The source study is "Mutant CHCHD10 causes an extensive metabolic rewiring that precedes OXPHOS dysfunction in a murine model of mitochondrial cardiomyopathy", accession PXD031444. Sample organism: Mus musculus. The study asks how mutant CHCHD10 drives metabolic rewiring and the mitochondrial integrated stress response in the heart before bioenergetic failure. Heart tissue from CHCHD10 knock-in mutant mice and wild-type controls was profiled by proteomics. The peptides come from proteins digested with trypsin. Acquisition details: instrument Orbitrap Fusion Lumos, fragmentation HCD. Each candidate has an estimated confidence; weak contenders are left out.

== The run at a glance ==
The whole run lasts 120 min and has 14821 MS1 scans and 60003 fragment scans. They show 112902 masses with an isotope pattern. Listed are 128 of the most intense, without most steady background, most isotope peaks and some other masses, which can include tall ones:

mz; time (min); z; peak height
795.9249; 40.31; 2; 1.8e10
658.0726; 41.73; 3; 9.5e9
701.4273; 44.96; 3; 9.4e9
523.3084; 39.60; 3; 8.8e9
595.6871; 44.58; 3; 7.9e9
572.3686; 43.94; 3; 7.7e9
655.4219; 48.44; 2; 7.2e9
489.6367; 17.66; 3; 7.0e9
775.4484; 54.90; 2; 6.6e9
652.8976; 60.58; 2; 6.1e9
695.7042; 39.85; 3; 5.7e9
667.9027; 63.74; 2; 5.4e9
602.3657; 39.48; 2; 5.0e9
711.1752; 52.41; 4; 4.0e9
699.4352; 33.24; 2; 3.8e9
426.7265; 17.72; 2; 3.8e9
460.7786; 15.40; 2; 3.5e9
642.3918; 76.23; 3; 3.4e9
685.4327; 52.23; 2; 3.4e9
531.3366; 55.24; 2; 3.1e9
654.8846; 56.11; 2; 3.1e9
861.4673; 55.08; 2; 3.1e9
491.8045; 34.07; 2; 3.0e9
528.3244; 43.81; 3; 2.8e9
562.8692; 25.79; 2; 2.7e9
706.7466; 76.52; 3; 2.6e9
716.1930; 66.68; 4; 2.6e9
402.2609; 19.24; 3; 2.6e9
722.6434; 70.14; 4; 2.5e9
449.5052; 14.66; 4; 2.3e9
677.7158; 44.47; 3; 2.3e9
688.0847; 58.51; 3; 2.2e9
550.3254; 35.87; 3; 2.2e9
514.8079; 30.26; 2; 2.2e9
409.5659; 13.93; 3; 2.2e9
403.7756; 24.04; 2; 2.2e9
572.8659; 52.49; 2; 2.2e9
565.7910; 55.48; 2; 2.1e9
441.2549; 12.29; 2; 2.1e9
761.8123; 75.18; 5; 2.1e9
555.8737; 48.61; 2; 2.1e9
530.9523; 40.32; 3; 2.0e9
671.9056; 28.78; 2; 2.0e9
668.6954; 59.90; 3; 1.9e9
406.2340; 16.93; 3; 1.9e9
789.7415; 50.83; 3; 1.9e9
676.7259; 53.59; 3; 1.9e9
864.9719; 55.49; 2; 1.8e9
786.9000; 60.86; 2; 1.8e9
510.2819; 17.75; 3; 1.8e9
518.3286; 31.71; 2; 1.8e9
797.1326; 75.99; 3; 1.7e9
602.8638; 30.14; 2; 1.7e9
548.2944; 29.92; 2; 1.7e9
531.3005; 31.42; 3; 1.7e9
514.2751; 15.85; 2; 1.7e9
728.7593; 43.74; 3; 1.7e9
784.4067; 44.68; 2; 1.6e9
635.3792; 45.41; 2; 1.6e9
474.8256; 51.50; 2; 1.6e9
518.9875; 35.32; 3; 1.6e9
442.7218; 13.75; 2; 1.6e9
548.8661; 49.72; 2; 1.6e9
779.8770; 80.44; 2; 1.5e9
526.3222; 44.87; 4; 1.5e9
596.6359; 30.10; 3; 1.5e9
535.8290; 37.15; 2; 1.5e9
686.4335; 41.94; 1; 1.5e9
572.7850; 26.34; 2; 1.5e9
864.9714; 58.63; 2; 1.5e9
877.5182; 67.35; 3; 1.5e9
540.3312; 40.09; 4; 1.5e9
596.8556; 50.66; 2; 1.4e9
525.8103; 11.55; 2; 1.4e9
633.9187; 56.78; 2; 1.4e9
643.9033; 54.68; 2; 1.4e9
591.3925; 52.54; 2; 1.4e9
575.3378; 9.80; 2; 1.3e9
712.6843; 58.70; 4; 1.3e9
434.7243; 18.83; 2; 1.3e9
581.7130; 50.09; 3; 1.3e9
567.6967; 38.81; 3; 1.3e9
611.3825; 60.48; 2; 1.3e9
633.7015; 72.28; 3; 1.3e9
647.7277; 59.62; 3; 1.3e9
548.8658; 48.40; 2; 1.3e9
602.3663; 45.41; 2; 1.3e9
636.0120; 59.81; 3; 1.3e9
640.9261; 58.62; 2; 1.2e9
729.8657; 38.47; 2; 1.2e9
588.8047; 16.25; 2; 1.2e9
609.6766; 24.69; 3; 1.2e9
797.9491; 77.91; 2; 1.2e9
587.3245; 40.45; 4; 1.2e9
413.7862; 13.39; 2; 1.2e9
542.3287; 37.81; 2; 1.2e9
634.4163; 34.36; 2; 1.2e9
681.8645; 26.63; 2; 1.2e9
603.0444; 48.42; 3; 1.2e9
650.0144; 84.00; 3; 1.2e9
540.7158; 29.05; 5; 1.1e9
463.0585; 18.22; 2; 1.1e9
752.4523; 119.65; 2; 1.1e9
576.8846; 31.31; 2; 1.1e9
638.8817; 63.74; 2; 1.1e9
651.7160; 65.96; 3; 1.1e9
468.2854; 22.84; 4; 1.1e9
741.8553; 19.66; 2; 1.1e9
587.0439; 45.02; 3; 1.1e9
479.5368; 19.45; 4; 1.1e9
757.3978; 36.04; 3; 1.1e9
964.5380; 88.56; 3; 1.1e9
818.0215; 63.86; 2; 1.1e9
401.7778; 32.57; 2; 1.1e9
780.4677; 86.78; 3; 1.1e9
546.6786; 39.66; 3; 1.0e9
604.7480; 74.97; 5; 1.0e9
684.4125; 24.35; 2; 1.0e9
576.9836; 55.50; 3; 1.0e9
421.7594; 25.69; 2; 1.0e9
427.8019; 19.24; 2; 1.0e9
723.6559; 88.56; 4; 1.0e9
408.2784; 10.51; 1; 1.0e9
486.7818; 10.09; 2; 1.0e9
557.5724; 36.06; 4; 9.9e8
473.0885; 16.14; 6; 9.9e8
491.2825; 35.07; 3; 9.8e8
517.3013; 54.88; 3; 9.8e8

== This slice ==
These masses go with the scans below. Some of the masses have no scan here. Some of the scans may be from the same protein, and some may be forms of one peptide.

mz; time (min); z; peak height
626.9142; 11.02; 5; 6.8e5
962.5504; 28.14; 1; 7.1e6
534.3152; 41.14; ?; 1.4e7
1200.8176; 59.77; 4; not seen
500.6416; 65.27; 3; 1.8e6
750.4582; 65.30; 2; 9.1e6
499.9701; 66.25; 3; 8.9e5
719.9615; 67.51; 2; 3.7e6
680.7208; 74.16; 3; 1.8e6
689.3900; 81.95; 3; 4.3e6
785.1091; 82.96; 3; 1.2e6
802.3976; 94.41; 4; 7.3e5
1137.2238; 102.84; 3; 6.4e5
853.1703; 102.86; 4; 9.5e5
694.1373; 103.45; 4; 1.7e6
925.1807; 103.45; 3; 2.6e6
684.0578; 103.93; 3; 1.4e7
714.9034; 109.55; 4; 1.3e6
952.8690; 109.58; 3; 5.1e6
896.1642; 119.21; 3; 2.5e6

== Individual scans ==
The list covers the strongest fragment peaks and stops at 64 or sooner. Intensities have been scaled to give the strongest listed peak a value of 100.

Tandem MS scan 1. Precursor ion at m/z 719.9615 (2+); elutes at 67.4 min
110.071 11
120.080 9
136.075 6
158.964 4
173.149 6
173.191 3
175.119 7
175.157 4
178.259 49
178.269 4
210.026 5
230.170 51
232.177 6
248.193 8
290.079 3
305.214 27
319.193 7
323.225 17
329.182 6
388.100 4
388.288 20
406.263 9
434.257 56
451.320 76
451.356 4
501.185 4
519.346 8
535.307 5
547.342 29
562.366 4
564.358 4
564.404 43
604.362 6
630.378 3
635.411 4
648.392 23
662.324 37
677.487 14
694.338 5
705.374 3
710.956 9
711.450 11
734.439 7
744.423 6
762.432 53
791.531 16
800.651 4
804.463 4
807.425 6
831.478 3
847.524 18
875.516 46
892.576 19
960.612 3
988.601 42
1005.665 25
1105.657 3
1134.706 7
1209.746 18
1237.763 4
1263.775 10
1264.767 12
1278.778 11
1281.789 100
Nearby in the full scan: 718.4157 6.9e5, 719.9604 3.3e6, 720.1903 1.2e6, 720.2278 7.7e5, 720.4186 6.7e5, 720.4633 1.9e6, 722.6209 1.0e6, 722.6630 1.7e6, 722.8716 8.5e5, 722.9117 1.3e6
Sequences that fit:
  [TMTpro]-ELTNILK[TMTpro] (probable, 95%)
  [TMTpro]-EITNIIK[TMTpro] (unlikely, 5%)
Mass alone cannot separate the I and L versions.
Ions assigned (top candidate):
110.071 11 ?
120.080 9 ?
136.075 6 ?
158.964 4 ?
173.149 6 ?
173.191 3 ?
175.119 7 ?
175.157 4 ?
178.259 49 ?
178.269 4 ?
210.026 5 ?
230.170 51 ?
232.177 6 ?
248.193 8 ?
290.079 3 ?
305.214 27 whole tag
319.193 7 ?
323.225 17 ?
329.182 6 internal LTN
388.100 4 ?
388.288 20 ?
406.263 9 a1
434.257 56 b1
451.320 76 y1
451.356 4 ?
501.185 4 ?
519.346 8 a2
535.307 5 ?
547.342 29 b2
562.366 4 ?
564.358 4 ?
564.404 43 y2
604.362 6 ?
630.378 3 b3-H2O
635.411 4 ?
648.392 23 b3
662.324 37 ?
677.487 14 y3
694.338 5 ?
705.374 3 ?
710.956 9 precursor-H2O^2
711.450 11 precursor-NH3^2
734.439 7 a4
744.423 6 b4-H2O
762.432 53 b4
791.531 16 y4
800.651 4 ?
804.463 4 ?
807.425 6 ?
831.478 3 ?
847.524 18 a5
875.516 46 b5
892.576 19 y5
960.612 3 a6
988.601 42 b6
1005.665 25 y6
1105.657 3 ?
1134.706 7 ?
1209.746 18 ?
1237.763 4 ?
1263.775 10 ?
1264.767 12 ?
1278.778 11 ?
1281.789 100 ?

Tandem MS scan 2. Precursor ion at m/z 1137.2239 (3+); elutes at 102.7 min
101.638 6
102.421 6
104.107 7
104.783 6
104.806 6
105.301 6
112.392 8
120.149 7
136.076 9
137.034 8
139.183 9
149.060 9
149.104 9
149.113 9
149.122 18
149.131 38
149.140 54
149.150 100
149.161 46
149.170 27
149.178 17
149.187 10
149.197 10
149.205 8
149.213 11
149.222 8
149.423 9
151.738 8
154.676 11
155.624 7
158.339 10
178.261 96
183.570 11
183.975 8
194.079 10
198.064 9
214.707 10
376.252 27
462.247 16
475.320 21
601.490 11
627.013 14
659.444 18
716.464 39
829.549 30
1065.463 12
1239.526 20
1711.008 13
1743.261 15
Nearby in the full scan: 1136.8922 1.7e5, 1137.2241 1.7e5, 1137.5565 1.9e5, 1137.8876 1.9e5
Sequences that fit:
  [TMTpro]-AVLAGIYNTTELVMM[Oxidation]QDSSPDFEDTWR (possible, 50%)
  [TMTpro]-AVLAGIYNTTELVM[Oxidation]MQDSSPDFEDTWR (possible, 40%)
Too few site-determining ions to place the modification firmly.
Ions assigned (top candidate):
101.638 6 ?
102.421 6 ?
104.107 7 ?
104.783 6 ?
104.806 6 ?
105.301 6 ?
112.392 8 ?
120.149 7 ?
136.076 9 Imm-Y
137.034 8 ?
139.183 9 ?
149.060 9 ?
149.104 9 ?
149.113 9 ?
149.122 18 ?
149.131 38 ?
149.140 54 ?
149.150 100 ?
149.161 46 ?
149.170 27 ?
149.178 17 ?
149.187 10 ?
149.197 10 ?
149.205 8 ?
149.213 11 ?
149.222 8 ?
149.423 9 ?
151.738 8 ?
154.676 11 ?
155.624 7 ?
158.339 10 ?
178.261 96 ?
183.570 11 ?
183.975 8 ?
194.079 10 ?
198.064 9 ?
214.707 10 ?
376.252 27 b1
462.247 16 y3
475.320 21 b2
601.490 11 ?
627.013 14 ?
659.444 18 b4
716.464 39 b5
829.549 30 b6
1065.463 12 y8
1239.526 20 y10
1711.008 13 ?
1743.261 15 ?

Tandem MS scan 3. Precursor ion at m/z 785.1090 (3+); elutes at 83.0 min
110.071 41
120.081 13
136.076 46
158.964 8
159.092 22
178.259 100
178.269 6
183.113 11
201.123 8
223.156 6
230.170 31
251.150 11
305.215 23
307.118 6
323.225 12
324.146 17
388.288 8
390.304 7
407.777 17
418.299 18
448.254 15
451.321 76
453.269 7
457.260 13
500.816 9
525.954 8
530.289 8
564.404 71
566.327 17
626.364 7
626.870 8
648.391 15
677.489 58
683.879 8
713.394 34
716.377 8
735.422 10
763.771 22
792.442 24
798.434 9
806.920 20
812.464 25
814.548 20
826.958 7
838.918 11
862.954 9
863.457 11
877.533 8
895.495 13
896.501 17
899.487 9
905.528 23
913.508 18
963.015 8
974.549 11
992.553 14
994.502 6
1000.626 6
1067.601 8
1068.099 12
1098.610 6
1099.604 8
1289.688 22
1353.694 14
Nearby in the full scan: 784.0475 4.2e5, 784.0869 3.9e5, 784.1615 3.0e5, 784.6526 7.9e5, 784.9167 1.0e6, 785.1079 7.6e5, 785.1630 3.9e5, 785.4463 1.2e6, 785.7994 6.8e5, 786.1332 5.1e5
Sequences that fit:
  [TMTpro]-LTESGLSM[Oxidation]VDWHLIK[TMTpro] (confident, 99%)
Ions assigned:
110.071 41 Imm-H
120.081 13 ?
136.076 46 ?
158.964 8 ?
159.092 22 Imm-W
178.259 100 ?
178.269 6 ?
183.113 11 internal LS-H2O
201.123 8 internal LS
223.156 6 internal HL-CO
230.170 31 ?
251.150 11 internal HL
305.215 23 whole tag
307.118 6 ?
323.225 12 ?
324.146 17 internal WH
388.288 8 ?
390.304 7 a1
407.777 17 y4^2
418.299 18 b1
448.254 15 ?
451.321 76 y1
453.269 7 ?
457.260 13 ?
500.816 9 y5^2
525.954 8 ?
530.289 8 ?
564.404 71 y2
566.327 17 ?
626.364 7 ?
626.870 8 ?
648.391 15 b3
677.489 58 y3
683.879 8 ?
713.394 34 ?
716.377 8 ?
735.422 10 b4
763.771 22 precursor-CH4SO^3
792.442 24 b5
798.434 9 ?
806.920 20 ?
812.464 25 ?
814.548 20 y4
826.958 7 ?
838.918 11 b12^2
862.954 9 ?
863.457 11 ?
877.533 8 a6
895.495 13 ?
896.501 17 ?
899.487 9 ?
905.528 23 b6
913.508 18 ?
963.015 8 ?
974.549 11 b7-H2O
992.553 14 b7
994.502 6 ?
1000.626 6 y5
1067.601 8 ?
1068.099 12 ?
1098.610 6 ?
1099.604 8 ?
1289.688 22 b10-CH4SO
1353.694 14 b10

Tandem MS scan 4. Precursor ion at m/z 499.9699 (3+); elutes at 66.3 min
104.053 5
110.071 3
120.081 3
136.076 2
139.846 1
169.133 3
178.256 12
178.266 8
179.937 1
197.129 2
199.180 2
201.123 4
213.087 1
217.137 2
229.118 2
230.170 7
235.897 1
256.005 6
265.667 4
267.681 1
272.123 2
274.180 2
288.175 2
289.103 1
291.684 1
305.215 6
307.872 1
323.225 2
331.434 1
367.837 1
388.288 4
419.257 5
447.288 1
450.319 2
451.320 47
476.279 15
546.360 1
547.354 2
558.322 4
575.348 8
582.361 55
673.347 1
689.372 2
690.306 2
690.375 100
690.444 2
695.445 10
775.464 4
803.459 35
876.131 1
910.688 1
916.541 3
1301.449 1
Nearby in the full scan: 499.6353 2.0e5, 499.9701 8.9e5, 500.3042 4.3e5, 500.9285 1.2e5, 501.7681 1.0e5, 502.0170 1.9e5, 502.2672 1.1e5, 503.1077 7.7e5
Sequences that fit:
  [TMTpro]-NGVDLLMK[TMTpro] (confident, 99%)
Ions assigned:
104.053 5 Imm-M
110.071 3 ?
120.081 3 ?
136.076 2 ?
139.846 1 ?
169.133 3 ?
178.256 12 ?
178.266 8 ?
179.937 1 ?
197.129 2 ?
199.180 2 ?
201.123 4 internal DL-CO
213.087 1 ?
217.137 2 ?
229.118 2 internal DL
230.170 7 ?
235.897 1 ?
256.005 6 ?
265.667 4 ?
267.681 1 ?
272.123 2 internal GVD
274.180 2 ?
288.175 2 ?
289.103 1 ?
291.684 1 y2^2
305.215 6 whole tag
307.872 1 ?
323.225 2 ?
331.434 1 ?
367.837 1 ?
388.288 4 ?
419.257 5 b1
447.288 1 ?
450.319 2 ?
451.320 47 y1
476.279 15 b2
546.360 1 ?
547.354 2 a3
558.322 4 b3-NH3
575.348 8 b3
582.361 55 y2
673.347 1 b4-NH3
689.372 2 ?
690.306 2 ?
690.375 100 b4
690.444 2 ?
695.445 10 y3
775.464 4 a5
803.459 35 b5
876.131 1 ?
910.688 1 ?
916.541 3 b6
1301.449 1 ?

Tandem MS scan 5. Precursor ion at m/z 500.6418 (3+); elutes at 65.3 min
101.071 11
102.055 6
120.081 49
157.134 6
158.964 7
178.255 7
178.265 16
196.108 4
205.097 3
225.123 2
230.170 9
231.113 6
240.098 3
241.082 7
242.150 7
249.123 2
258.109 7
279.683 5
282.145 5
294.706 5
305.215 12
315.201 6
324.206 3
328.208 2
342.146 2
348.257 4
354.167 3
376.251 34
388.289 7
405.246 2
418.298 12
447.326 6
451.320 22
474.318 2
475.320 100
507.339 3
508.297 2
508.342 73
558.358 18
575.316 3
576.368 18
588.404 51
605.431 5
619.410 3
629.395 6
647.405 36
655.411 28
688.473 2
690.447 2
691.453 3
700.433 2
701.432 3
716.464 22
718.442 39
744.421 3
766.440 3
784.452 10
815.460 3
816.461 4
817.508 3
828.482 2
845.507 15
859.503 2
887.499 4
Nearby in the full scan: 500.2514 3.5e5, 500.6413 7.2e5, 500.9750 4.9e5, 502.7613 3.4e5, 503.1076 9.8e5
Sequences that fit:
  [TMTpro]-AVLQEFGK[TMTpro] (confident, 99%)
Ions assigned:
101.071 11 Imm-Q
102.055 6 Imm-E
120.081 49 Imm-F
157.134 6 ?
158.964 7 ?
178.255 7 ?
178.265 16 ?
196.108 4 ?
205.097 3 internal FG
225.123 2 ?
230.170 9 ?
231.113 6 ?
240.098 3 internal QE-H2O
241.082 7 ?
242.150 7 internal LQ
249.123 2 ?
258.109 7 internal QE
279.683 5 ?
282.145 5 ?
294.706 5 ?
305.215 12 whole tag
315.201 6 ?
324.206 3 ?
328.208 2 y3^2
342.146 2 ?
348.257 4 a1
354.167 3 ?
376.251 34 b1
388.289 7 ?
405.246 2 ?
418.298 12 ?
447.326 6 a2
451.320 22 y1
474.318 2 ?
475.320 100 b2
507.339 3 ?
508.297 2 ?
508.342 73 y2
558.358 18 ?
575.316 3 ?
576.368 18 ?
588.404 51 b3
605.431 5 ?
619.410 3 ?
629.395 6 ?
647.405 36 ?
655.411 28 y3
688.473 2 a4
690.447 2 ?
691.453 3 ?
700.433 2 ?
701.432 3 ?
716.464 22 b4
718.442 39 ?
744.421 3 ?
766.440 3 y4-H2O
784.452 10 y4
815.460 3 ?
816.461 4 ?
817.508 3 a5
828.482 2 b5-NH3
845.507 15 b5
859.503 2 ?
887.499 4 ?

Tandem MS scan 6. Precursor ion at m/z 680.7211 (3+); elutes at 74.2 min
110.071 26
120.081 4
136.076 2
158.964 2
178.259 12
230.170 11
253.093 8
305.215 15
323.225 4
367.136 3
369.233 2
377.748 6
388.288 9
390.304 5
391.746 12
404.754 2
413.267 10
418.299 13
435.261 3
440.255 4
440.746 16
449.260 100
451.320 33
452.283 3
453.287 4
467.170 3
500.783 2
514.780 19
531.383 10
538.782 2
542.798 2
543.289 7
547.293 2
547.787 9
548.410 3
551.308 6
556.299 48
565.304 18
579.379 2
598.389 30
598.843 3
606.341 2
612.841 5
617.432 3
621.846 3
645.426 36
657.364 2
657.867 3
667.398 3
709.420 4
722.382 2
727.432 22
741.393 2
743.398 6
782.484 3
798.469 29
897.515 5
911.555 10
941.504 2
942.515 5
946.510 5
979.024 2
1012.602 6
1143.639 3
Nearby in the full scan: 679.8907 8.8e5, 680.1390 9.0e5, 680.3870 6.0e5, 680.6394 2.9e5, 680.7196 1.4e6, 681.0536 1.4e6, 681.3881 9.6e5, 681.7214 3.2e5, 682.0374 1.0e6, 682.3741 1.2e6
Sequences that fit:
  [TMTpro]-ILNHDMTLAEFK[TMTpro] (confident, 99%)
Ions assigned:
110.071 26 Imm-H
120.081 4 Imm-F
136.076 2 ?
158.964 2 ?
178.259 12 ?
230.170 11 ?
253.093 8 internal HD
305.215 15 whole tag
323.225 4 ?
367.136 3 internal NHD
369.233 2 ?
377.748 6 ?
388.288 9 ?
390.304 5 a1
391.746 12 b4^2
404.754 2 ?
413.267 10 ?
418.299 13 b1
435.261 3 ?
440.255 4 b5-H2O^2
440.746 16 b5-NH3^2
449.260 100 b5^2
451.320 33 y1
452.283 3 ?
453.287 4 ?
467.170 3 ?
500.783 2 ?
514.780 19 b6^2
531.383 10 b2
538.782 2 ?
542.798 2 ?
543.289 7 ?
547.293 2 ?
547.787 9 ?
548.410 3 ?
551.308 6 ?
556.299 48 b7-H2O^2
565.304 18 b7^2
579.379 2 ?
598.389 30 y2
598.843 3 ?
606.341 2 ?
612.841 5 b8-H2O^2
617.432 3 a3
621.846 3 b8^2
645.426 36 b3
657.364 2 b9^2
657.867 3 b9^2 iso1
667.398 3 ?
709.420 4 y3-H2O
722.382 2 ?
727.432 22 y3
741.393 2 ?
743.398 6 ?
782.484 3 b4
798.469 29 y4
897.515 5 b5
911.555 10 y5
941.504 2 ?
942.515 5 ?
946.510 5 ?
979.024 2 ?
1012.602 6 y6
1143.639 3 y7

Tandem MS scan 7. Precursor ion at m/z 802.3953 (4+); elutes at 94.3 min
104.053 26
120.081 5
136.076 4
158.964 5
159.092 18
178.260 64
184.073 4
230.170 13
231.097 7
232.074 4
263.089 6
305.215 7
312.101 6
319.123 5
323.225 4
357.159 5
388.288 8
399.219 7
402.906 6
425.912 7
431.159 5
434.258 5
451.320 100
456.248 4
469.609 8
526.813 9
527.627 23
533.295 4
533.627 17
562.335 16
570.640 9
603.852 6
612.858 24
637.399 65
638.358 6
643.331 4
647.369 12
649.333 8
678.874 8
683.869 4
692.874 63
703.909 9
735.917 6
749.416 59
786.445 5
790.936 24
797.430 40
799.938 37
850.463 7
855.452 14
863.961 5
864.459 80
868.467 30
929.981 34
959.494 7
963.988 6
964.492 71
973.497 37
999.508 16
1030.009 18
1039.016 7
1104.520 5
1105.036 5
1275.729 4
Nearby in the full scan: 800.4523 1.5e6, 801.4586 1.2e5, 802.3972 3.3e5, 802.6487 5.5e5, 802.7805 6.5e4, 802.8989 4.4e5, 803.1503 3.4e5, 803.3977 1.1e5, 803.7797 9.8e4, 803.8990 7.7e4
Sequences that fit:
  [TMTpro]-EK[TMTpro]GEATC[Carbamidomethyl]ITEMSMMMAC[Carbamidomethyl]WK[TMTpro] (confident, 99%)
Ions assigned:
104.053 26 Imm-M
120.081 5 ?
136.076 4 ?
158.964 5 ?
159.092 18 Imm-W
178.260 64 ?
184.073 4 ?
230.170 13 ?
231.097 7 internal TE
232.074 4 internal AC[Carbamidomethyl]
263.089 6 internal MM
305.215 7 whole tag
312.101 6 ?
319.123 5 ?
323.225 4 ?
357.159 5 ?
388.288 8 ?
399.219 7 y3^2
402.906 6 ?
425.912 7 ?
431.159 5 ?
434.258 5 b1
451.320 100 y1
456.248 4 ?
469.609 8 ?
526.813 9 b4^2
527.627 23 ?
533.295 4 ?
533.627 17 ?
562.335 16 b5^2
570.640 9 ?
603.852 6 b6-H2O^2
612.858 24 b6^2
637.399 65 y2
638.358 6 ?
643.331 4 ?
647.369 12 ?
649.333 8 ?
678.874 8 ?
683.869 4 b7-H2O^2
692.874 63 b7^2
703.909 9 ?
735.917 6 ?
749.416 59 b8^2
786.445 5 ?
790.936 24 b9-H2O^2
797.430 40 y3
799.938 37 b9^2
850.463 7 ?
855.452 14 b10-H2O^2
863.961 5 ?
864.459 80 b10^2
868.467 30 y4
929.981 34 b11^2
959.494 7 ?
963.988 6 ?
964.492 71 b12-H2O^2
973.497 37 b12^2
999.508 16 y5
1030.009 18 b13-H2O^2
1039.016 7 b13^2
1104.520 5 ?
1105.036 5 ?
1275.729 4 ?

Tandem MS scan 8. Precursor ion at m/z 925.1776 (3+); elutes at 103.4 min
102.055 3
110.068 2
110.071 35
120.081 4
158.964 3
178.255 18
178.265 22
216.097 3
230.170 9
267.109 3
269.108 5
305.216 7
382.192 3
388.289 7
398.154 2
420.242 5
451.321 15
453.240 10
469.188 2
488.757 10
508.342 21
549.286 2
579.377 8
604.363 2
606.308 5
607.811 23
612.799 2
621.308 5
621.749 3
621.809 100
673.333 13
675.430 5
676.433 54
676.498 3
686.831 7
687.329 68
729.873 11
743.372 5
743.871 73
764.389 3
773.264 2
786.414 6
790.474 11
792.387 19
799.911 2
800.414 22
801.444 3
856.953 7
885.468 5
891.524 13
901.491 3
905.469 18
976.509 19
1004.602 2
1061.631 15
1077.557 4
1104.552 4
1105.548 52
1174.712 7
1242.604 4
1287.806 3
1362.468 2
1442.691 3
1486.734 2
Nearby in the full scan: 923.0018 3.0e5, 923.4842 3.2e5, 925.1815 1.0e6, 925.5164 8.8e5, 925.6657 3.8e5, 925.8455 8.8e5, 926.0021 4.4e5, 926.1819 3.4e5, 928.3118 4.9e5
Sequences that fit:
  [TMTpro]-DEGWLAEHMLILGITNPAGK[TMTpro] (confident, 99%)
Ions assigned:
102.055 3 Imm-E
110.068 2 ?
110.071 35 Imm-H
120.081 4 ?
158.964 3 ?
178.255 18 ?
178.265 22 ?
216.097 3 internal TN
230.170 9 ?
267.109 3 internal EH
269.108 5 internal HM
305.216 7 whole tag
382.192 3 internal HML
388.289 7 ?
398.154 2 ?
420.242 5 b1
451.321 15 y1
453.240 10 ?
469.188 2 internal AEHM
488.757 10 ?
508.342 21 y2
549.286 2 b2
579.377 8 y3
604.363 2 ?
606.308 5 b3
607.811 23 ?
612.799 2 b8-H2O^2
621.308 5 ?
621.749 3 ?
621.809 100 b8^2
673.333 13 ?
675.430 5 ?
676.433 54 y4
676.498 3 ?
686.831 7 ?
687.329 68 b9^2
729.873 11 ?
743.372 5 ?
743.871 73 b10^2
764.389 3 a4
773.264 2 ?
786.414 6 ?
790.474 11 y5
792.387 19 b4
799.911 2 ?
800.414 22 b11^2
801.444 3 ?
856.953 7 b12^2
885.468 5 b13^2
891.524 13 y6
901.491 3 ?
905.469 18 b5
976.509 19 b6
1004.602 2 y7
1061.631 15 y8
1077.557 4 a7
1104.552 4 ?
1105.548 52 b7
1174.712 7 y9
1242.604 4 b8
1287.806 3 y10
1362.468 2 ?
1442.691 3 ?
1486.734 2 b10

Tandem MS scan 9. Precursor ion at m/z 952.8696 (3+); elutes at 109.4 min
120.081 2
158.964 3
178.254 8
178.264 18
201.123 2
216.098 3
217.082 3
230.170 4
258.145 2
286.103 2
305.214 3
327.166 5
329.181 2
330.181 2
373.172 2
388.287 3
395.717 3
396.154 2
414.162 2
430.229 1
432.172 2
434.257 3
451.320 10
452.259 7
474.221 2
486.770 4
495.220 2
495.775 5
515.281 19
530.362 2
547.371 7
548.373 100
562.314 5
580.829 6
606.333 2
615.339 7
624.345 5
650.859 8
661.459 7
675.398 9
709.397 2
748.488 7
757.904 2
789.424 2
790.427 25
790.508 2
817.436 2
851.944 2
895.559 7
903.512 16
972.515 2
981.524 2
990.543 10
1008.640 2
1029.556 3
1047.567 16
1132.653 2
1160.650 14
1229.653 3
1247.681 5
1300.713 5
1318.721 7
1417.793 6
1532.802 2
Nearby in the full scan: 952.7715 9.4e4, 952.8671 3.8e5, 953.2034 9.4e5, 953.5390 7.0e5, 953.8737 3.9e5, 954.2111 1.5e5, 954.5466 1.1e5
Sequences that fit:
  [TMTpro]-EGALDLSGLSAVDTSQLFSIPK[TMTpro] (confident, 99%)
Ions assigned:
120.081 2 Imm-F
158.964 3 ?
178.254 8 ?
178.264 18 ?
201.123 2 internal LS
216.098 3 internal SQ
217.082 3 internal DT
230.170 4 ?
258.145 2 internal LSG
286.103 2 ?
305.214 3 whole tag
327.166 5 ?
329.181 2 internal SQL
330.181 2 ?
373.172 2 internal DLSG
388.287 3 ?
395.717 3 ?
396.154 2 ?
414.162 2 ?
430.229 1 internal TSQL
432.172 2 internal DTSQ
434.257 3 b1
451.320 10 y1
452.259 7 ?
474.221 2 ?
486.770 4 ?
495.220 2 ?
495.775 5 ?
515.281 19 ?
530.362 2 y2-H2O
547.371 7 ?
548.373 100 y2
562.314 5 b3
580.829 6 ?
606.333 2 ?
615.339 7 ?
624.345 5 ?
650.859 8 ?
661.459 7 y3
675.398 9 b4
709.397 2 ?
748.488 7 y4
757.904 2 ?
789.424 2 ?
790.427 25 b5
790.508 2 ?
817.436 2 ?
851.944 2 ?
895.559 7 y5
903.512 16 b6
972.515 2 ?
981.524 2 ?
990.543 10 b7
1008.640 2 y6
1029.556 3 b8-H2O
1047.567 16 b8
1132.653 2 a9
1160.650 14 b9
1229.653 3 ?
1247.681 5 b10
1300.713 5 b11-H2O
1318.721 7 b11
1417.793 6 b12
1532.802 2 b13

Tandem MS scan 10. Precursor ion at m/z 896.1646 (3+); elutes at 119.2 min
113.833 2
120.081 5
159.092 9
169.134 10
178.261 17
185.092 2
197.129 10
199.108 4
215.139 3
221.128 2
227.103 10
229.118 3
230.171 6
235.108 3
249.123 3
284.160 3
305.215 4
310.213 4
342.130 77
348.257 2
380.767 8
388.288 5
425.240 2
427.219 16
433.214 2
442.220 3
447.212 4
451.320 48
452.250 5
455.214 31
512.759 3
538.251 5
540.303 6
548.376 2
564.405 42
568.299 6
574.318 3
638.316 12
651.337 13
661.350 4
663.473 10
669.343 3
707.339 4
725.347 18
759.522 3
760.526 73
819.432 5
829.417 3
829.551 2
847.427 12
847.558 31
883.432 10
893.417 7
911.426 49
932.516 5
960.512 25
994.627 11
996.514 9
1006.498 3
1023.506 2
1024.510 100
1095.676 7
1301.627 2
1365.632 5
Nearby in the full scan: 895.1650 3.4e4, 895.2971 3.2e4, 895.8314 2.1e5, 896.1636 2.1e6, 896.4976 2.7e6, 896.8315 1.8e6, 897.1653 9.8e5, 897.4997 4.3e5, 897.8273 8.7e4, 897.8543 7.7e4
Sequences that fit:
  [TMTpro]-M[Oxidation]GESWIPEDLLTFSPVLK[TMTpro] (confident, 99%)
Ions assigned:
113.833 2 ?
120.081 5 Imm-F
159.092 9 Imm-W
169.134 10 internal PV-CO
178.261 17 ?
185.092 2 internal SP
197.129 10 internal PV
199.108 4 internal PE-CO
215.139 3 internal LT
221.128 2 internal TF-CO
227.103 10 internal PE
229.118 3 internal DL
230.171 6 ?
235.108 3 internal FS
249.123 3 internal TF
284.160 3 internal SPV
305.215 4 whole tag
310.213 4 internal PVL
342.130 77 internal PED
348.257 2 ?
380.767 8 y4^2
388.288 5 ?
425.240 2 ?
427.219 16 ?
433.214 2 ?
442.220 3 ?
447.212 4 ?
451.320 48 y1
452.250 5 b1
455.214 31 internal IPED
512.759 3 ?
538.251 5 ?
540.303 6 ?
548.376 2 ?
564.405 42 y2
568.299 6 internal PEDLL
574.318 3 b3-CH4SO
638.316 12 b3
651.337 13 ?
661.350 4 b4-CH4SO
663.473 10 y3
669.343 3 internal PEDLLT
707.339 4 b4-H2O
725.347 18 b4
759.522 3 ?
760.526 73 y4
819.432 5 ?
829.417 3 ?
829.551 2 y5-H2O
847.427 12 b5-CH4SO
847.558 31 y5
883.432 10 a5
893.417 7 b5-H2O
911.426 49 b5
932.516 5 ?
960.512 25 b6-CH4SO
994.627 11 y6
996.514 9 a6
1006.498 3 b6-H2O
1023.506 2 ?
1024.510 100 b6
1095.676 7 y7
1301.627 2 b9-CH4SO
1365.632 5 b9

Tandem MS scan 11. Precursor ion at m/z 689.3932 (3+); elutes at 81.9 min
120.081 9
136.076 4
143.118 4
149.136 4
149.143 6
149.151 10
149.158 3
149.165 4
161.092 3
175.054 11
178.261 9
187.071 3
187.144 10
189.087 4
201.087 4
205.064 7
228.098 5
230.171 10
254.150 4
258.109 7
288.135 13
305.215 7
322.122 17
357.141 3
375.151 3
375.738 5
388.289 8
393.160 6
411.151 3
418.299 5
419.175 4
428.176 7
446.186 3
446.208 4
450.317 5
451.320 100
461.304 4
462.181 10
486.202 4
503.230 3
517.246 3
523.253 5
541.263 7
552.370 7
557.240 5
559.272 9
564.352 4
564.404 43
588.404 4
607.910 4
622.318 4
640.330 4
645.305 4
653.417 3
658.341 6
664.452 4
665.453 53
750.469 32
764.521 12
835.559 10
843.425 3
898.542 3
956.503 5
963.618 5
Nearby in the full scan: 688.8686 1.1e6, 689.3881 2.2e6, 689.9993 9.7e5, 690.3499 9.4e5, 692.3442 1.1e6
Sequences that fit:
  STGEALVQGLM[Oxidation]GAAVTLK[TMTpro] (probable, 90%)
Ions assigned:
120.081 9 ?
136.076 4 ?
143.118 4 ?
149.136 4 ?
149.143 6 ?
149.151 10 ?
149.158 3 ?
149.165 4 ?
161.092 3 a2
175.054 11 ?
178.261 9 ?
187.071 3 internal GE
187.144 10 ?
189.087 4 b2
201.087 4 internal EA
205.064 7 internal M[Oxidation]G
228.098 5 b3-H2O
230.171 10 ?
254.150 4 ?
258.109 7 internal GEA
288.135 13 ?
305.215 7 whole tag
322.122 17 ?
357.141 3 b4-H2O
375.151 3 b4
375.738 5 ?
388.289 8 ?
393.160 6 ?
411.151 3 ?
418.299 5 ?
419.175 4 ?
428.176 7 b5-H2O
446.186 3 b5
446.208 4 internal QGLM[Oxidation]
450.317 5 ?
451.320 100 y1
461.304 4 ?
462.181 10 ?
486.202 4 ?
503.230 3 ?
517.246 3 ?
523.253 5 ?
541.263 7 b6-H2O
552.370 7 ?
557.240 5 ?
559.272 9 b6
564.352 4 ?
564.404 43 y2
588.404 4 ?
607.910 4 ?
622.318 4 ?
640.330 4 b7-H2O
645.305 4 ?
653.417 3 ?
658.341 6 b7
664.452 4 ?
665.453 53 y3
750.469 32 ?
764.521 12 y4
835.559 10 y5
843.425 3 b9
898.542 3 ?
956.503 5 b10
963.618 5 y7

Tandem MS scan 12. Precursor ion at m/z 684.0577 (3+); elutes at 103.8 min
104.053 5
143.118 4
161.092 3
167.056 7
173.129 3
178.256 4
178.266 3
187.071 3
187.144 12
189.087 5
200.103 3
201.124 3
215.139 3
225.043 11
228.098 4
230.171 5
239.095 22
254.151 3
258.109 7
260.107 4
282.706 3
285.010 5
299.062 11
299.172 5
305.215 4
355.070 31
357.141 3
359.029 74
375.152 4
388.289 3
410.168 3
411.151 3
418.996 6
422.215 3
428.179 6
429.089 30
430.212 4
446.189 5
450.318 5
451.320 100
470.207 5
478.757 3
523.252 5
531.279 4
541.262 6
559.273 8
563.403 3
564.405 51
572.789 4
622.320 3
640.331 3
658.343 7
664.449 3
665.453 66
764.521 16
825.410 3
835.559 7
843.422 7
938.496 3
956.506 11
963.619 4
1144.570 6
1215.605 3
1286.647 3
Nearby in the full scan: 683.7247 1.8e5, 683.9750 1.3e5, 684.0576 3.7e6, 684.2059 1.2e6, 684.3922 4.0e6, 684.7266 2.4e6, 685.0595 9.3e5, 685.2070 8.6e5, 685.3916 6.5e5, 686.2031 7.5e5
Compared with scan 11, the neutral mass is about 16.01 Da lighter. Shared peaks include that scan's b9, b10, y1, y2, y3, y4, y5 and y7.
Sequences that fit:
  STGEALVQGLMGAAVTLK[TMTpro] (confident, 99%)
Ions assigned:
104.053 5 Imm-M
143.118 4 ?
161.092 3 a2
167.056 7 ?
173.129 3 internal VT-CO
178.256 4 ?
178.266 3 ?
187.071 3 internal GE
187.144 12 internal TL-CO
189.087 5 b2
200.103 3 internal GAA
201.124 3 internal VT
215.139 3 internal TL
225.043 11 ?
228.098 4 b3-H2O
230.171 5 ?
239.095 22 ?
254.151 3 ?
258.109 7 internal GEA
260.107 4 internal MGA
282.706 3 y2^2
285.010 5 ?
299.062 11 ?
299.172 5 internal QGL
305.215 4 whole tag
355.070 31 ?
357.141 3 b4-H2O
359.029 74 ?
375.152 4 b4
388.289 3 ?
410.168 3 ?
411.151 3 ?
418.996 6 ?
422.215 3 ?
428.179 6 b5-H2O
429.089 30 ?
430.212 4 internal QGLM
446.189 5 b5
450.318 5 ?
451.320 100 y1
470.207 5 ?
478.757 3 ?
523.252 5 ?
531.279 4 a6
541.262 6 b6-H2O
559.273 8 b6
563.403 3 ?
564.405 51 y2
572.789 4 ?
622.320 3 ?
640.331 3 b7-H2O
658.343 7 b7
664.449 3 ?
665.453 66 y3
764.521 16 y4
825.410 3 b9-H2O
835.559 7 y5
843.422 7 b9
938.496 3 b10-H2O
956.506 11 b10
963.619 4 y7
1144.570 6 b12
1215.605 3 b13
1286.647 3 b14

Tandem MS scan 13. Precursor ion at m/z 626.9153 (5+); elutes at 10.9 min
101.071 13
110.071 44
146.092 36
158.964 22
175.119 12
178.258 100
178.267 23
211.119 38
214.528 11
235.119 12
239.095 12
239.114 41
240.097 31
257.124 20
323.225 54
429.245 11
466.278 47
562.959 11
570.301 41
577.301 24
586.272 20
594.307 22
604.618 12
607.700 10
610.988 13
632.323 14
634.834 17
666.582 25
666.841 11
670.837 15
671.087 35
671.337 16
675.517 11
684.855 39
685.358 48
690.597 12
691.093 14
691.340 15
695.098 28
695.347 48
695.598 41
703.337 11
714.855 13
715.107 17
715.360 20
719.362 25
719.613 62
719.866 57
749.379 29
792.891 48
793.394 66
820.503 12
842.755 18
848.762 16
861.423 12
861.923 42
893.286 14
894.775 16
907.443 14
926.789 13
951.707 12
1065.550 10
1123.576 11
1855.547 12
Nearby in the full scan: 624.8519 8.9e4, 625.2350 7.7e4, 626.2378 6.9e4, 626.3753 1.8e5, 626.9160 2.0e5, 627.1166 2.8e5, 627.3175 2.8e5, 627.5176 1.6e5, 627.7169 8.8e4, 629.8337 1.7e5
Sequences that fit:
  [TMTpro]-QQPPHSSSQQHSETQGPEFSRPPPR (probable, 90%)
Ions assigned:
101.071 13 Imm-Q
110.071 44 Imm-H
146.092 36 ?
158.964 22 ?
175.119 12 y1
178.258 100 ?
178.267 23 ?
211.119 38 ?
214.528 11 ?
235.119 12 ?
239.095 12 ?
239.114 41 ?
240.097 31 ?
257.124 20 ?
323.225 54 ?
429.245 11 ?
466.278 47 y4
562.959 11 ?
570.301 41 y10^2
577.301 24 b8^2
586.272 20 ?
594.307 22 ?
604.618 12 ?
607.700 10 ?
610.988 13 ?
632.323 14 b9-H2O^2
634.834 17 ?
666.582 25 ?
666.841 11 ?
670.837 15 ?
671.087 35 ?
671.337 16 ?
675.517 11 ?
684.855 39 y12^2
685.358 48 y12^2 iso1
690.597 12 ?
691.093 14 ?
691.340 15 ?
695.098 28 ?
695.347 48 ?
695.598 41 ?
703.337 11 ?
714.855 13 ?
715.107 17 ?
715.360 20 ?
719.362 25 ?
719.613 62 ?
719.866 57 ?
749.379 29 y13^2
792.891 48 y14^2
793.394 66 y14^2 iso1
820.503 12 ?
842.755 18 ?
848.762 16 ?
861.423 12 y15^2
861.923 42 ?
893.286 14 ?
894.775 16 ?
907.443 14 ?
926.789 13 ?
951.707 12 ?
1065.550 10 y9-NH3
1123.576 11 ?
1855.547 12 ?

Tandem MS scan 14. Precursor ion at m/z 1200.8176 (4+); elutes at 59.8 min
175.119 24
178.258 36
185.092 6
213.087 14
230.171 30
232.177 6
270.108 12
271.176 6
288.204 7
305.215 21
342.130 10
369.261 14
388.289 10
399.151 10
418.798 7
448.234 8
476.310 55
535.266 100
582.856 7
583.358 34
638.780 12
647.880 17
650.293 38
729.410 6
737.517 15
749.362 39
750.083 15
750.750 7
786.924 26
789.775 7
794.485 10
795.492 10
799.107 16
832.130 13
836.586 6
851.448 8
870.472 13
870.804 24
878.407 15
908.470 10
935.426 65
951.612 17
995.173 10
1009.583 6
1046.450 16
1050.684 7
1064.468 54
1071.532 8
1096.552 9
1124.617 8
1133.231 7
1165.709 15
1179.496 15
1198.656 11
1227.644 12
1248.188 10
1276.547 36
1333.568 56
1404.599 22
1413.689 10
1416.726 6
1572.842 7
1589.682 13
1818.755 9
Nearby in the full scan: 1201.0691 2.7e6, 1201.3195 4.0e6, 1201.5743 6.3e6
Sequences that fit:
  [TMTpro]-K[TMTpro]VDVDEYDENK[TMTpro]FVDEEDGGDGQAGPDEGEVDSC[Carbamidomethyl]LR (confident, 99%)
Ions assigned:
175.119 24 y1
178.258 36 ?
185.092 6 internal PD-CO
213.087 14 internal PD
230.171 30 ?
232.177 6 ?
270.108 12 internal GPD
271.176 6 y2-NH3
288.204 7 y2
305.215 21 whole tag
342.130 10 internal PDE
369.261 14 b1^2
388.289 10 ?
399.151 10 internal GPDE
418.798 7 b2^2
448.234 8 y3
476.310 55 b3^2
535.266 100 y4
582.856 7 ?
583.358 34 b5^2
638.780 12 y11^2
647.880 17 b6^2
650.293 38 y5
729.410 6 b7^2
737.517 15 b1
749.362 39 y6
750.083 15 b11^3
750.750 7 ?
786.924 26 b8^2
789.775 7 ?
794.485 10 ?
795.492 10 ?
799.107 16 b12^3
832.130 13 b13^3
836.586 6 b2
851.448 8 b9^2
870.472 13 b14^3
870.804 24 b14^3 iso1
878.407 15 y7
908.470 10 b10^2
935.426 65 y8
951.612 17 b3
995.173 10 ?
1009.583 6 ?
1046.450 16 y9-H2O
1050.684 7 b4
1064.468 54 y9
1071.532 8 ?
1096.552 9 ?
1124.617 8 b11^2
1133.231 7 ?
1165.709 15 b5
1179.496 15 y10
1198.656 11 ?
1227.644 12 ?
1248.188 10 ?
1276.547 36 y11
1333.568 56 y12
1404.599 22 y13
1413.689 10 ?
1416.726 6 ?
1572.842 7 b8
1589.682 13 y15
1818.755 9 y18

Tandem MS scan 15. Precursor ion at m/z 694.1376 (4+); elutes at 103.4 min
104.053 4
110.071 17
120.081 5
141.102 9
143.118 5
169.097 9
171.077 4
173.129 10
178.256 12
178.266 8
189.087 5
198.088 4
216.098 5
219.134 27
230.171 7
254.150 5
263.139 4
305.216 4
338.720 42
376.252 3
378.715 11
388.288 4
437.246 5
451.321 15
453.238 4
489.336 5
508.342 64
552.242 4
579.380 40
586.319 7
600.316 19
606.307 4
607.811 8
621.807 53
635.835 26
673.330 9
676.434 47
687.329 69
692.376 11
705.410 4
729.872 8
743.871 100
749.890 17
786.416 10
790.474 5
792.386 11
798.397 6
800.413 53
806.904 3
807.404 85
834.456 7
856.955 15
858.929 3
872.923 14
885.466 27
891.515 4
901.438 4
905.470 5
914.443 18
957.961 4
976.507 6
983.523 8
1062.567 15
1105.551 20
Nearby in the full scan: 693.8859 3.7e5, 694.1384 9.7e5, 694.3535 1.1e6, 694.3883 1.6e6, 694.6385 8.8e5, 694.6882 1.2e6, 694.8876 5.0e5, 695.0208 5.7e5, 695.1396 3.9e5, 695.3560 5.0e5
The same neutral mass as scan 8, in a different charge state and at about the same time. Recurring here: scan 8's b12^2, b13^2, y1, y2, y3, y4, y5 and y6.
Sequences that fit:
  [TMTpro]-DEGWLAEHMLILGITNPAGK[TMTpro] (confident, 99%)
Ions assigned:
104.053 4 Imm-M
110.071 17 Imm-H
120.081 5 ?
141.102 9 internal PA-CO
143.118 5 ?
169.097 9 internal PA
171.077 4 ?
173.129 10 ?
178.256 12 ?
178.266 8 ?
189.087 5 ?
198.088 4 internal TN-H2O
216.098 5 internal TN
219.134 27 ?
230.171 7 ?
254.150 5 ?
263.139 4 ?
305.216 4 whole tag
338.720 42 y4^2
376.252 3 ?
378.715 11 ?
388.288 4 ?
437.246 5 ?
451.321 15 y1
453.238 4 ?
489.336 5 ?
508.342 64 y2
552.242 4 ?
579.380 40 y3
586.319 7 ?
600.316 19 ?
606.307 4 b3
607.811 8 ?
621.807 53 b8^2
635.835 26 ?
673.330 9 ?
676.434 47 y4
687.329 69 b9^2
692.376 11 ?
705.410 4 ?
729.872 8 ?
743.871 100 b10^2
749.890 17 ?
786.416 10 ?
790.474 5 y5
792.386 11 b4
798.397 6 ?
800.413 53 b11^2
806.904 3 ?
807.404 85 ?
834.456 7 ?
856.955 15 b12^2
858.929 3 ?
872.923 14 ?
885.466 27 b13^2
891.515 4 y6
901.438 4 ?
905.470 5 b5
914.443 18 ?
957.961 4 ?
976.507 6 b6
983.523 8 b15-H2O^2
1062.567 15 ?
1105.551 20 b7

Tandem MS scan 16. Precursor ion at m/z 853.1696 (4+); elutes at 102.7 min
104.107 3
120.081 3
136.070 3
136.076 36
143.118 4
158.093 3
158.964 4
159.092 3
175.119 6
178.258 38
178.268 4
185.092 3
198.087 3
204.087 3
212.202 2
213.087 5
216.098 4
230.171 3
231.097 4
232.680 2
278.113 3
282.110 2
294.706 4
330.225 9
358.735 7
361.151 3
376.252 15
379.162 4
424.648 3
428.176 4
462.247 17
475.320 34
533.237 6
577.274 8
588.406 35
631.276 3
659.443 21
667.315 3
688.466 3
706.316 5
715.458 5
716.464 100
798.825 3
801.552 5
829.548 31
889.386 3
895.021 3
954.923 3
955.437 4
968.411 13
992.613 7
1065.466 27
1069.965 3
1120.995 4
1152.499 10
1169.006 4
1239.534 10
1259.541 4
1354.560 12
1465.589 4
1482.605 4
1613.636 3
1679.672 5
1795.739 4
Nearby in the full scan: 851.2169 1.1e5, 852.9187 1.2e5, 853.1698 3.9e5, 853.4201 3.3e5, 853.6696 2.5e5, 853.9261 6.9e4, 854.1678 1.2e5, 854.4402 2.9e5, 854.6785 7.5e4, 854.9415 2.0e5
Sequences that fit:
  [TMTpro]-AVLAGIYNTTELVM[Oxidation]MQDSSPDFEDTWR (likely, 70%)
  [TMTpro]-AVLAGIYNTTELVMM[Oxidation]QDSSPDFEDTWR (unlikely, 20%)
Too few site-determining ions to place the modification firmly.
Ions assigned (top candidate):
104.107 3 ?
120.081 3 Imm-F
136.070 3 ?
136.076 36 Imm-Y
143.118 4 ?
158.093 3 y1-NH3
158.964 4 ?
159.092 3 Imm-W
175.119 6 y1
178.258 38 ?
178.268 4 ?
185.092 3 internal SP
198.087 3 internal NT-H2O
204.087 3 ?
212.202 2 ?
213.087 5 internal PD
216.098 4 internal NT
230.171 3 ?
231.097 4 internal TE
232.680 2 ?
278.113 3 internal YN
282.110 2 ?
294.706 4 ?
330.225 9 ?
358.735 7 ?
361.151 3 internal YNT-H2O
376.252 15 b1
379.162 4 internal YNT
424.648 3 ?
428.176 4 ?
462.247 17 y3
475.320 34 b2
533.237 6 y8^2
577.274 8 y4
588.406 35 b3
631.276 3 ?
659.443 21 b4
667.315 3 ?
688.466 3 a5
706.316 5 y5
715.458 5 ?
716.464 100 b5
798.825 3 y13-NH3^2
801.552 5 a6
829.548 31 b6
889.386 3 ?
895.021 3 ?
954.923 3 ?
955.437 4 ?
968.411 13 y7
992.613 7 b7
1065.466 27 y8
1069.965 3 ?
1120.995 4 ?
1152.499 10 y9
1169.006 4 ?
1239.534 10 y10
1259.541 4 ?
1354.560 12 y11
1465.589 4 y12-NH3
1482.605 4 y12
1613.636 3 ?
1679.672 5 ?
1795.739 4 ?

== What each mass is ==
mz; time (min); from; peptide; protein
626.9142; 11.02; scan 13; [TMTpro]-QQPPHSSSQQHSETQGPEFSRPPPR; Coq9
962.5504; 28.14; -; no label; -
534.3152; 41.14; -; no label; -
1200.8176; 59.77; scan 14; [TMTpro]-K[TMTpro]VDVDEYDENK[TMTpro]FVDEEDGGDGQAGPDEGEVDSC[Carbamidomethyl]LR; Arpc5
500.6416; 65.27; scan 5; [TMTpro]-AVLQEFGK[TMTpro]; Dhrs7
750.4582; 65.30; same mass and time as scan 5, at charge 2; [TMTpro]-AVLQEFGK[TMTpro]; Dhrs7
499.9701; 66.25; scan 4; [TMTpro]-NGVDLLMK[TMTpro]; Arpc5
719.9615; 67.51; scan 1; [TMTpro]-ELTNILK[TMTpro]; Tgfbi (or a close relative)
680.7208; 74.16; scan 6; [TMTpro]-ILNHDMTLAEFK[TMTpro]; Cox15
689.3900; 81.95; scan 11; STGEALVQGLM[Oxidation]GAAVTLK[TMTpro]; Coq9
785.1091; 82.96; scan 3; [TMTpro]-LTESGLSM[Oxidation]VDWHLIK[TMTpro]; Cox15
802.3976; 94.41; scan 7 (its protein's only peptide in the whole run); [TMTpro]-EK[TMTpro]GEATC[Carbamidomethyl]ITEMSMMMAC[Carbamidomethyl]WK[TMTpro]; Chchd1 (rests on one peptide)
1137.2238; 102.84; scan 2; [TMTpro]-AVLAGIYNTTELVMM[Oxidation]QDSSPDFEDTWR (site uncertain); Coq9
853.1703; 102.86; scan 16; [TMTpro]-AVLAGIYNTTELVM[Oxidation]MQDSSPDFEDTWR (site uncertain); Coq9
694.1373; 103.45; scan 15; [TMTpro]-DEGWLAEHMLILGITNPAGK[TMTpro]; Pck2
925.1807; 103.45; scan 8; [TMTpro]-DEGWLAEHMLILGITNPAGK[TMTpro]; Pck2
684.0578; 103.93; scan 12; STGEALVQGLMGAAVTLK[TMTpro]; Coq9
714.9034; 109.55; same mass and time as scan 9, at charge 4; [TMTpro]-EGALDLSGLSAVDTSQLFSIPK[TMTpro]; Pck2
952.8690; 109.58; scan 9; [TMTpro]-EGALDLSGLSAVDTSQLFSIPK[TMTpro]; Pck2
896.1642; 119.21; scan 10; [TMTpro]-M[Oxidation]GESWIPEDLLTFSPVLK[TMTpro]; Cox15

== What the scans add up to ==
- Scans 2, 11, 12, 13 and 16: 3 peptides of Ubiquinone biosynthesis protein COQ9, mitochondrial (Coq9, Q8K1Z0). These scans cover residues 52-76, 240-266 and 287-304 of its 313 residues.
- Scans 3, 6 and 10: 3 peptides of Heme A synthase COX15 (Cox15, Q8BJ03). These scans cover residues 95-109, 135-146 and 299-316 of its 413 residues.
- Scans 4 and 14: 2 peptides of Actin-related protein 2/3 complex subunit 5 (Arpc5, Q9CPW4). These scans cover residues 13-47 and 101-108 of its 151 residues.
- Scans 8, 9 and 15: 2 peptides of Phosphoenolpyruvate carboxykinase [GTP], mitochondrial (Pck2, Q8BH04). These scans cover residues 275-294 and 579-600 of its 640 residues.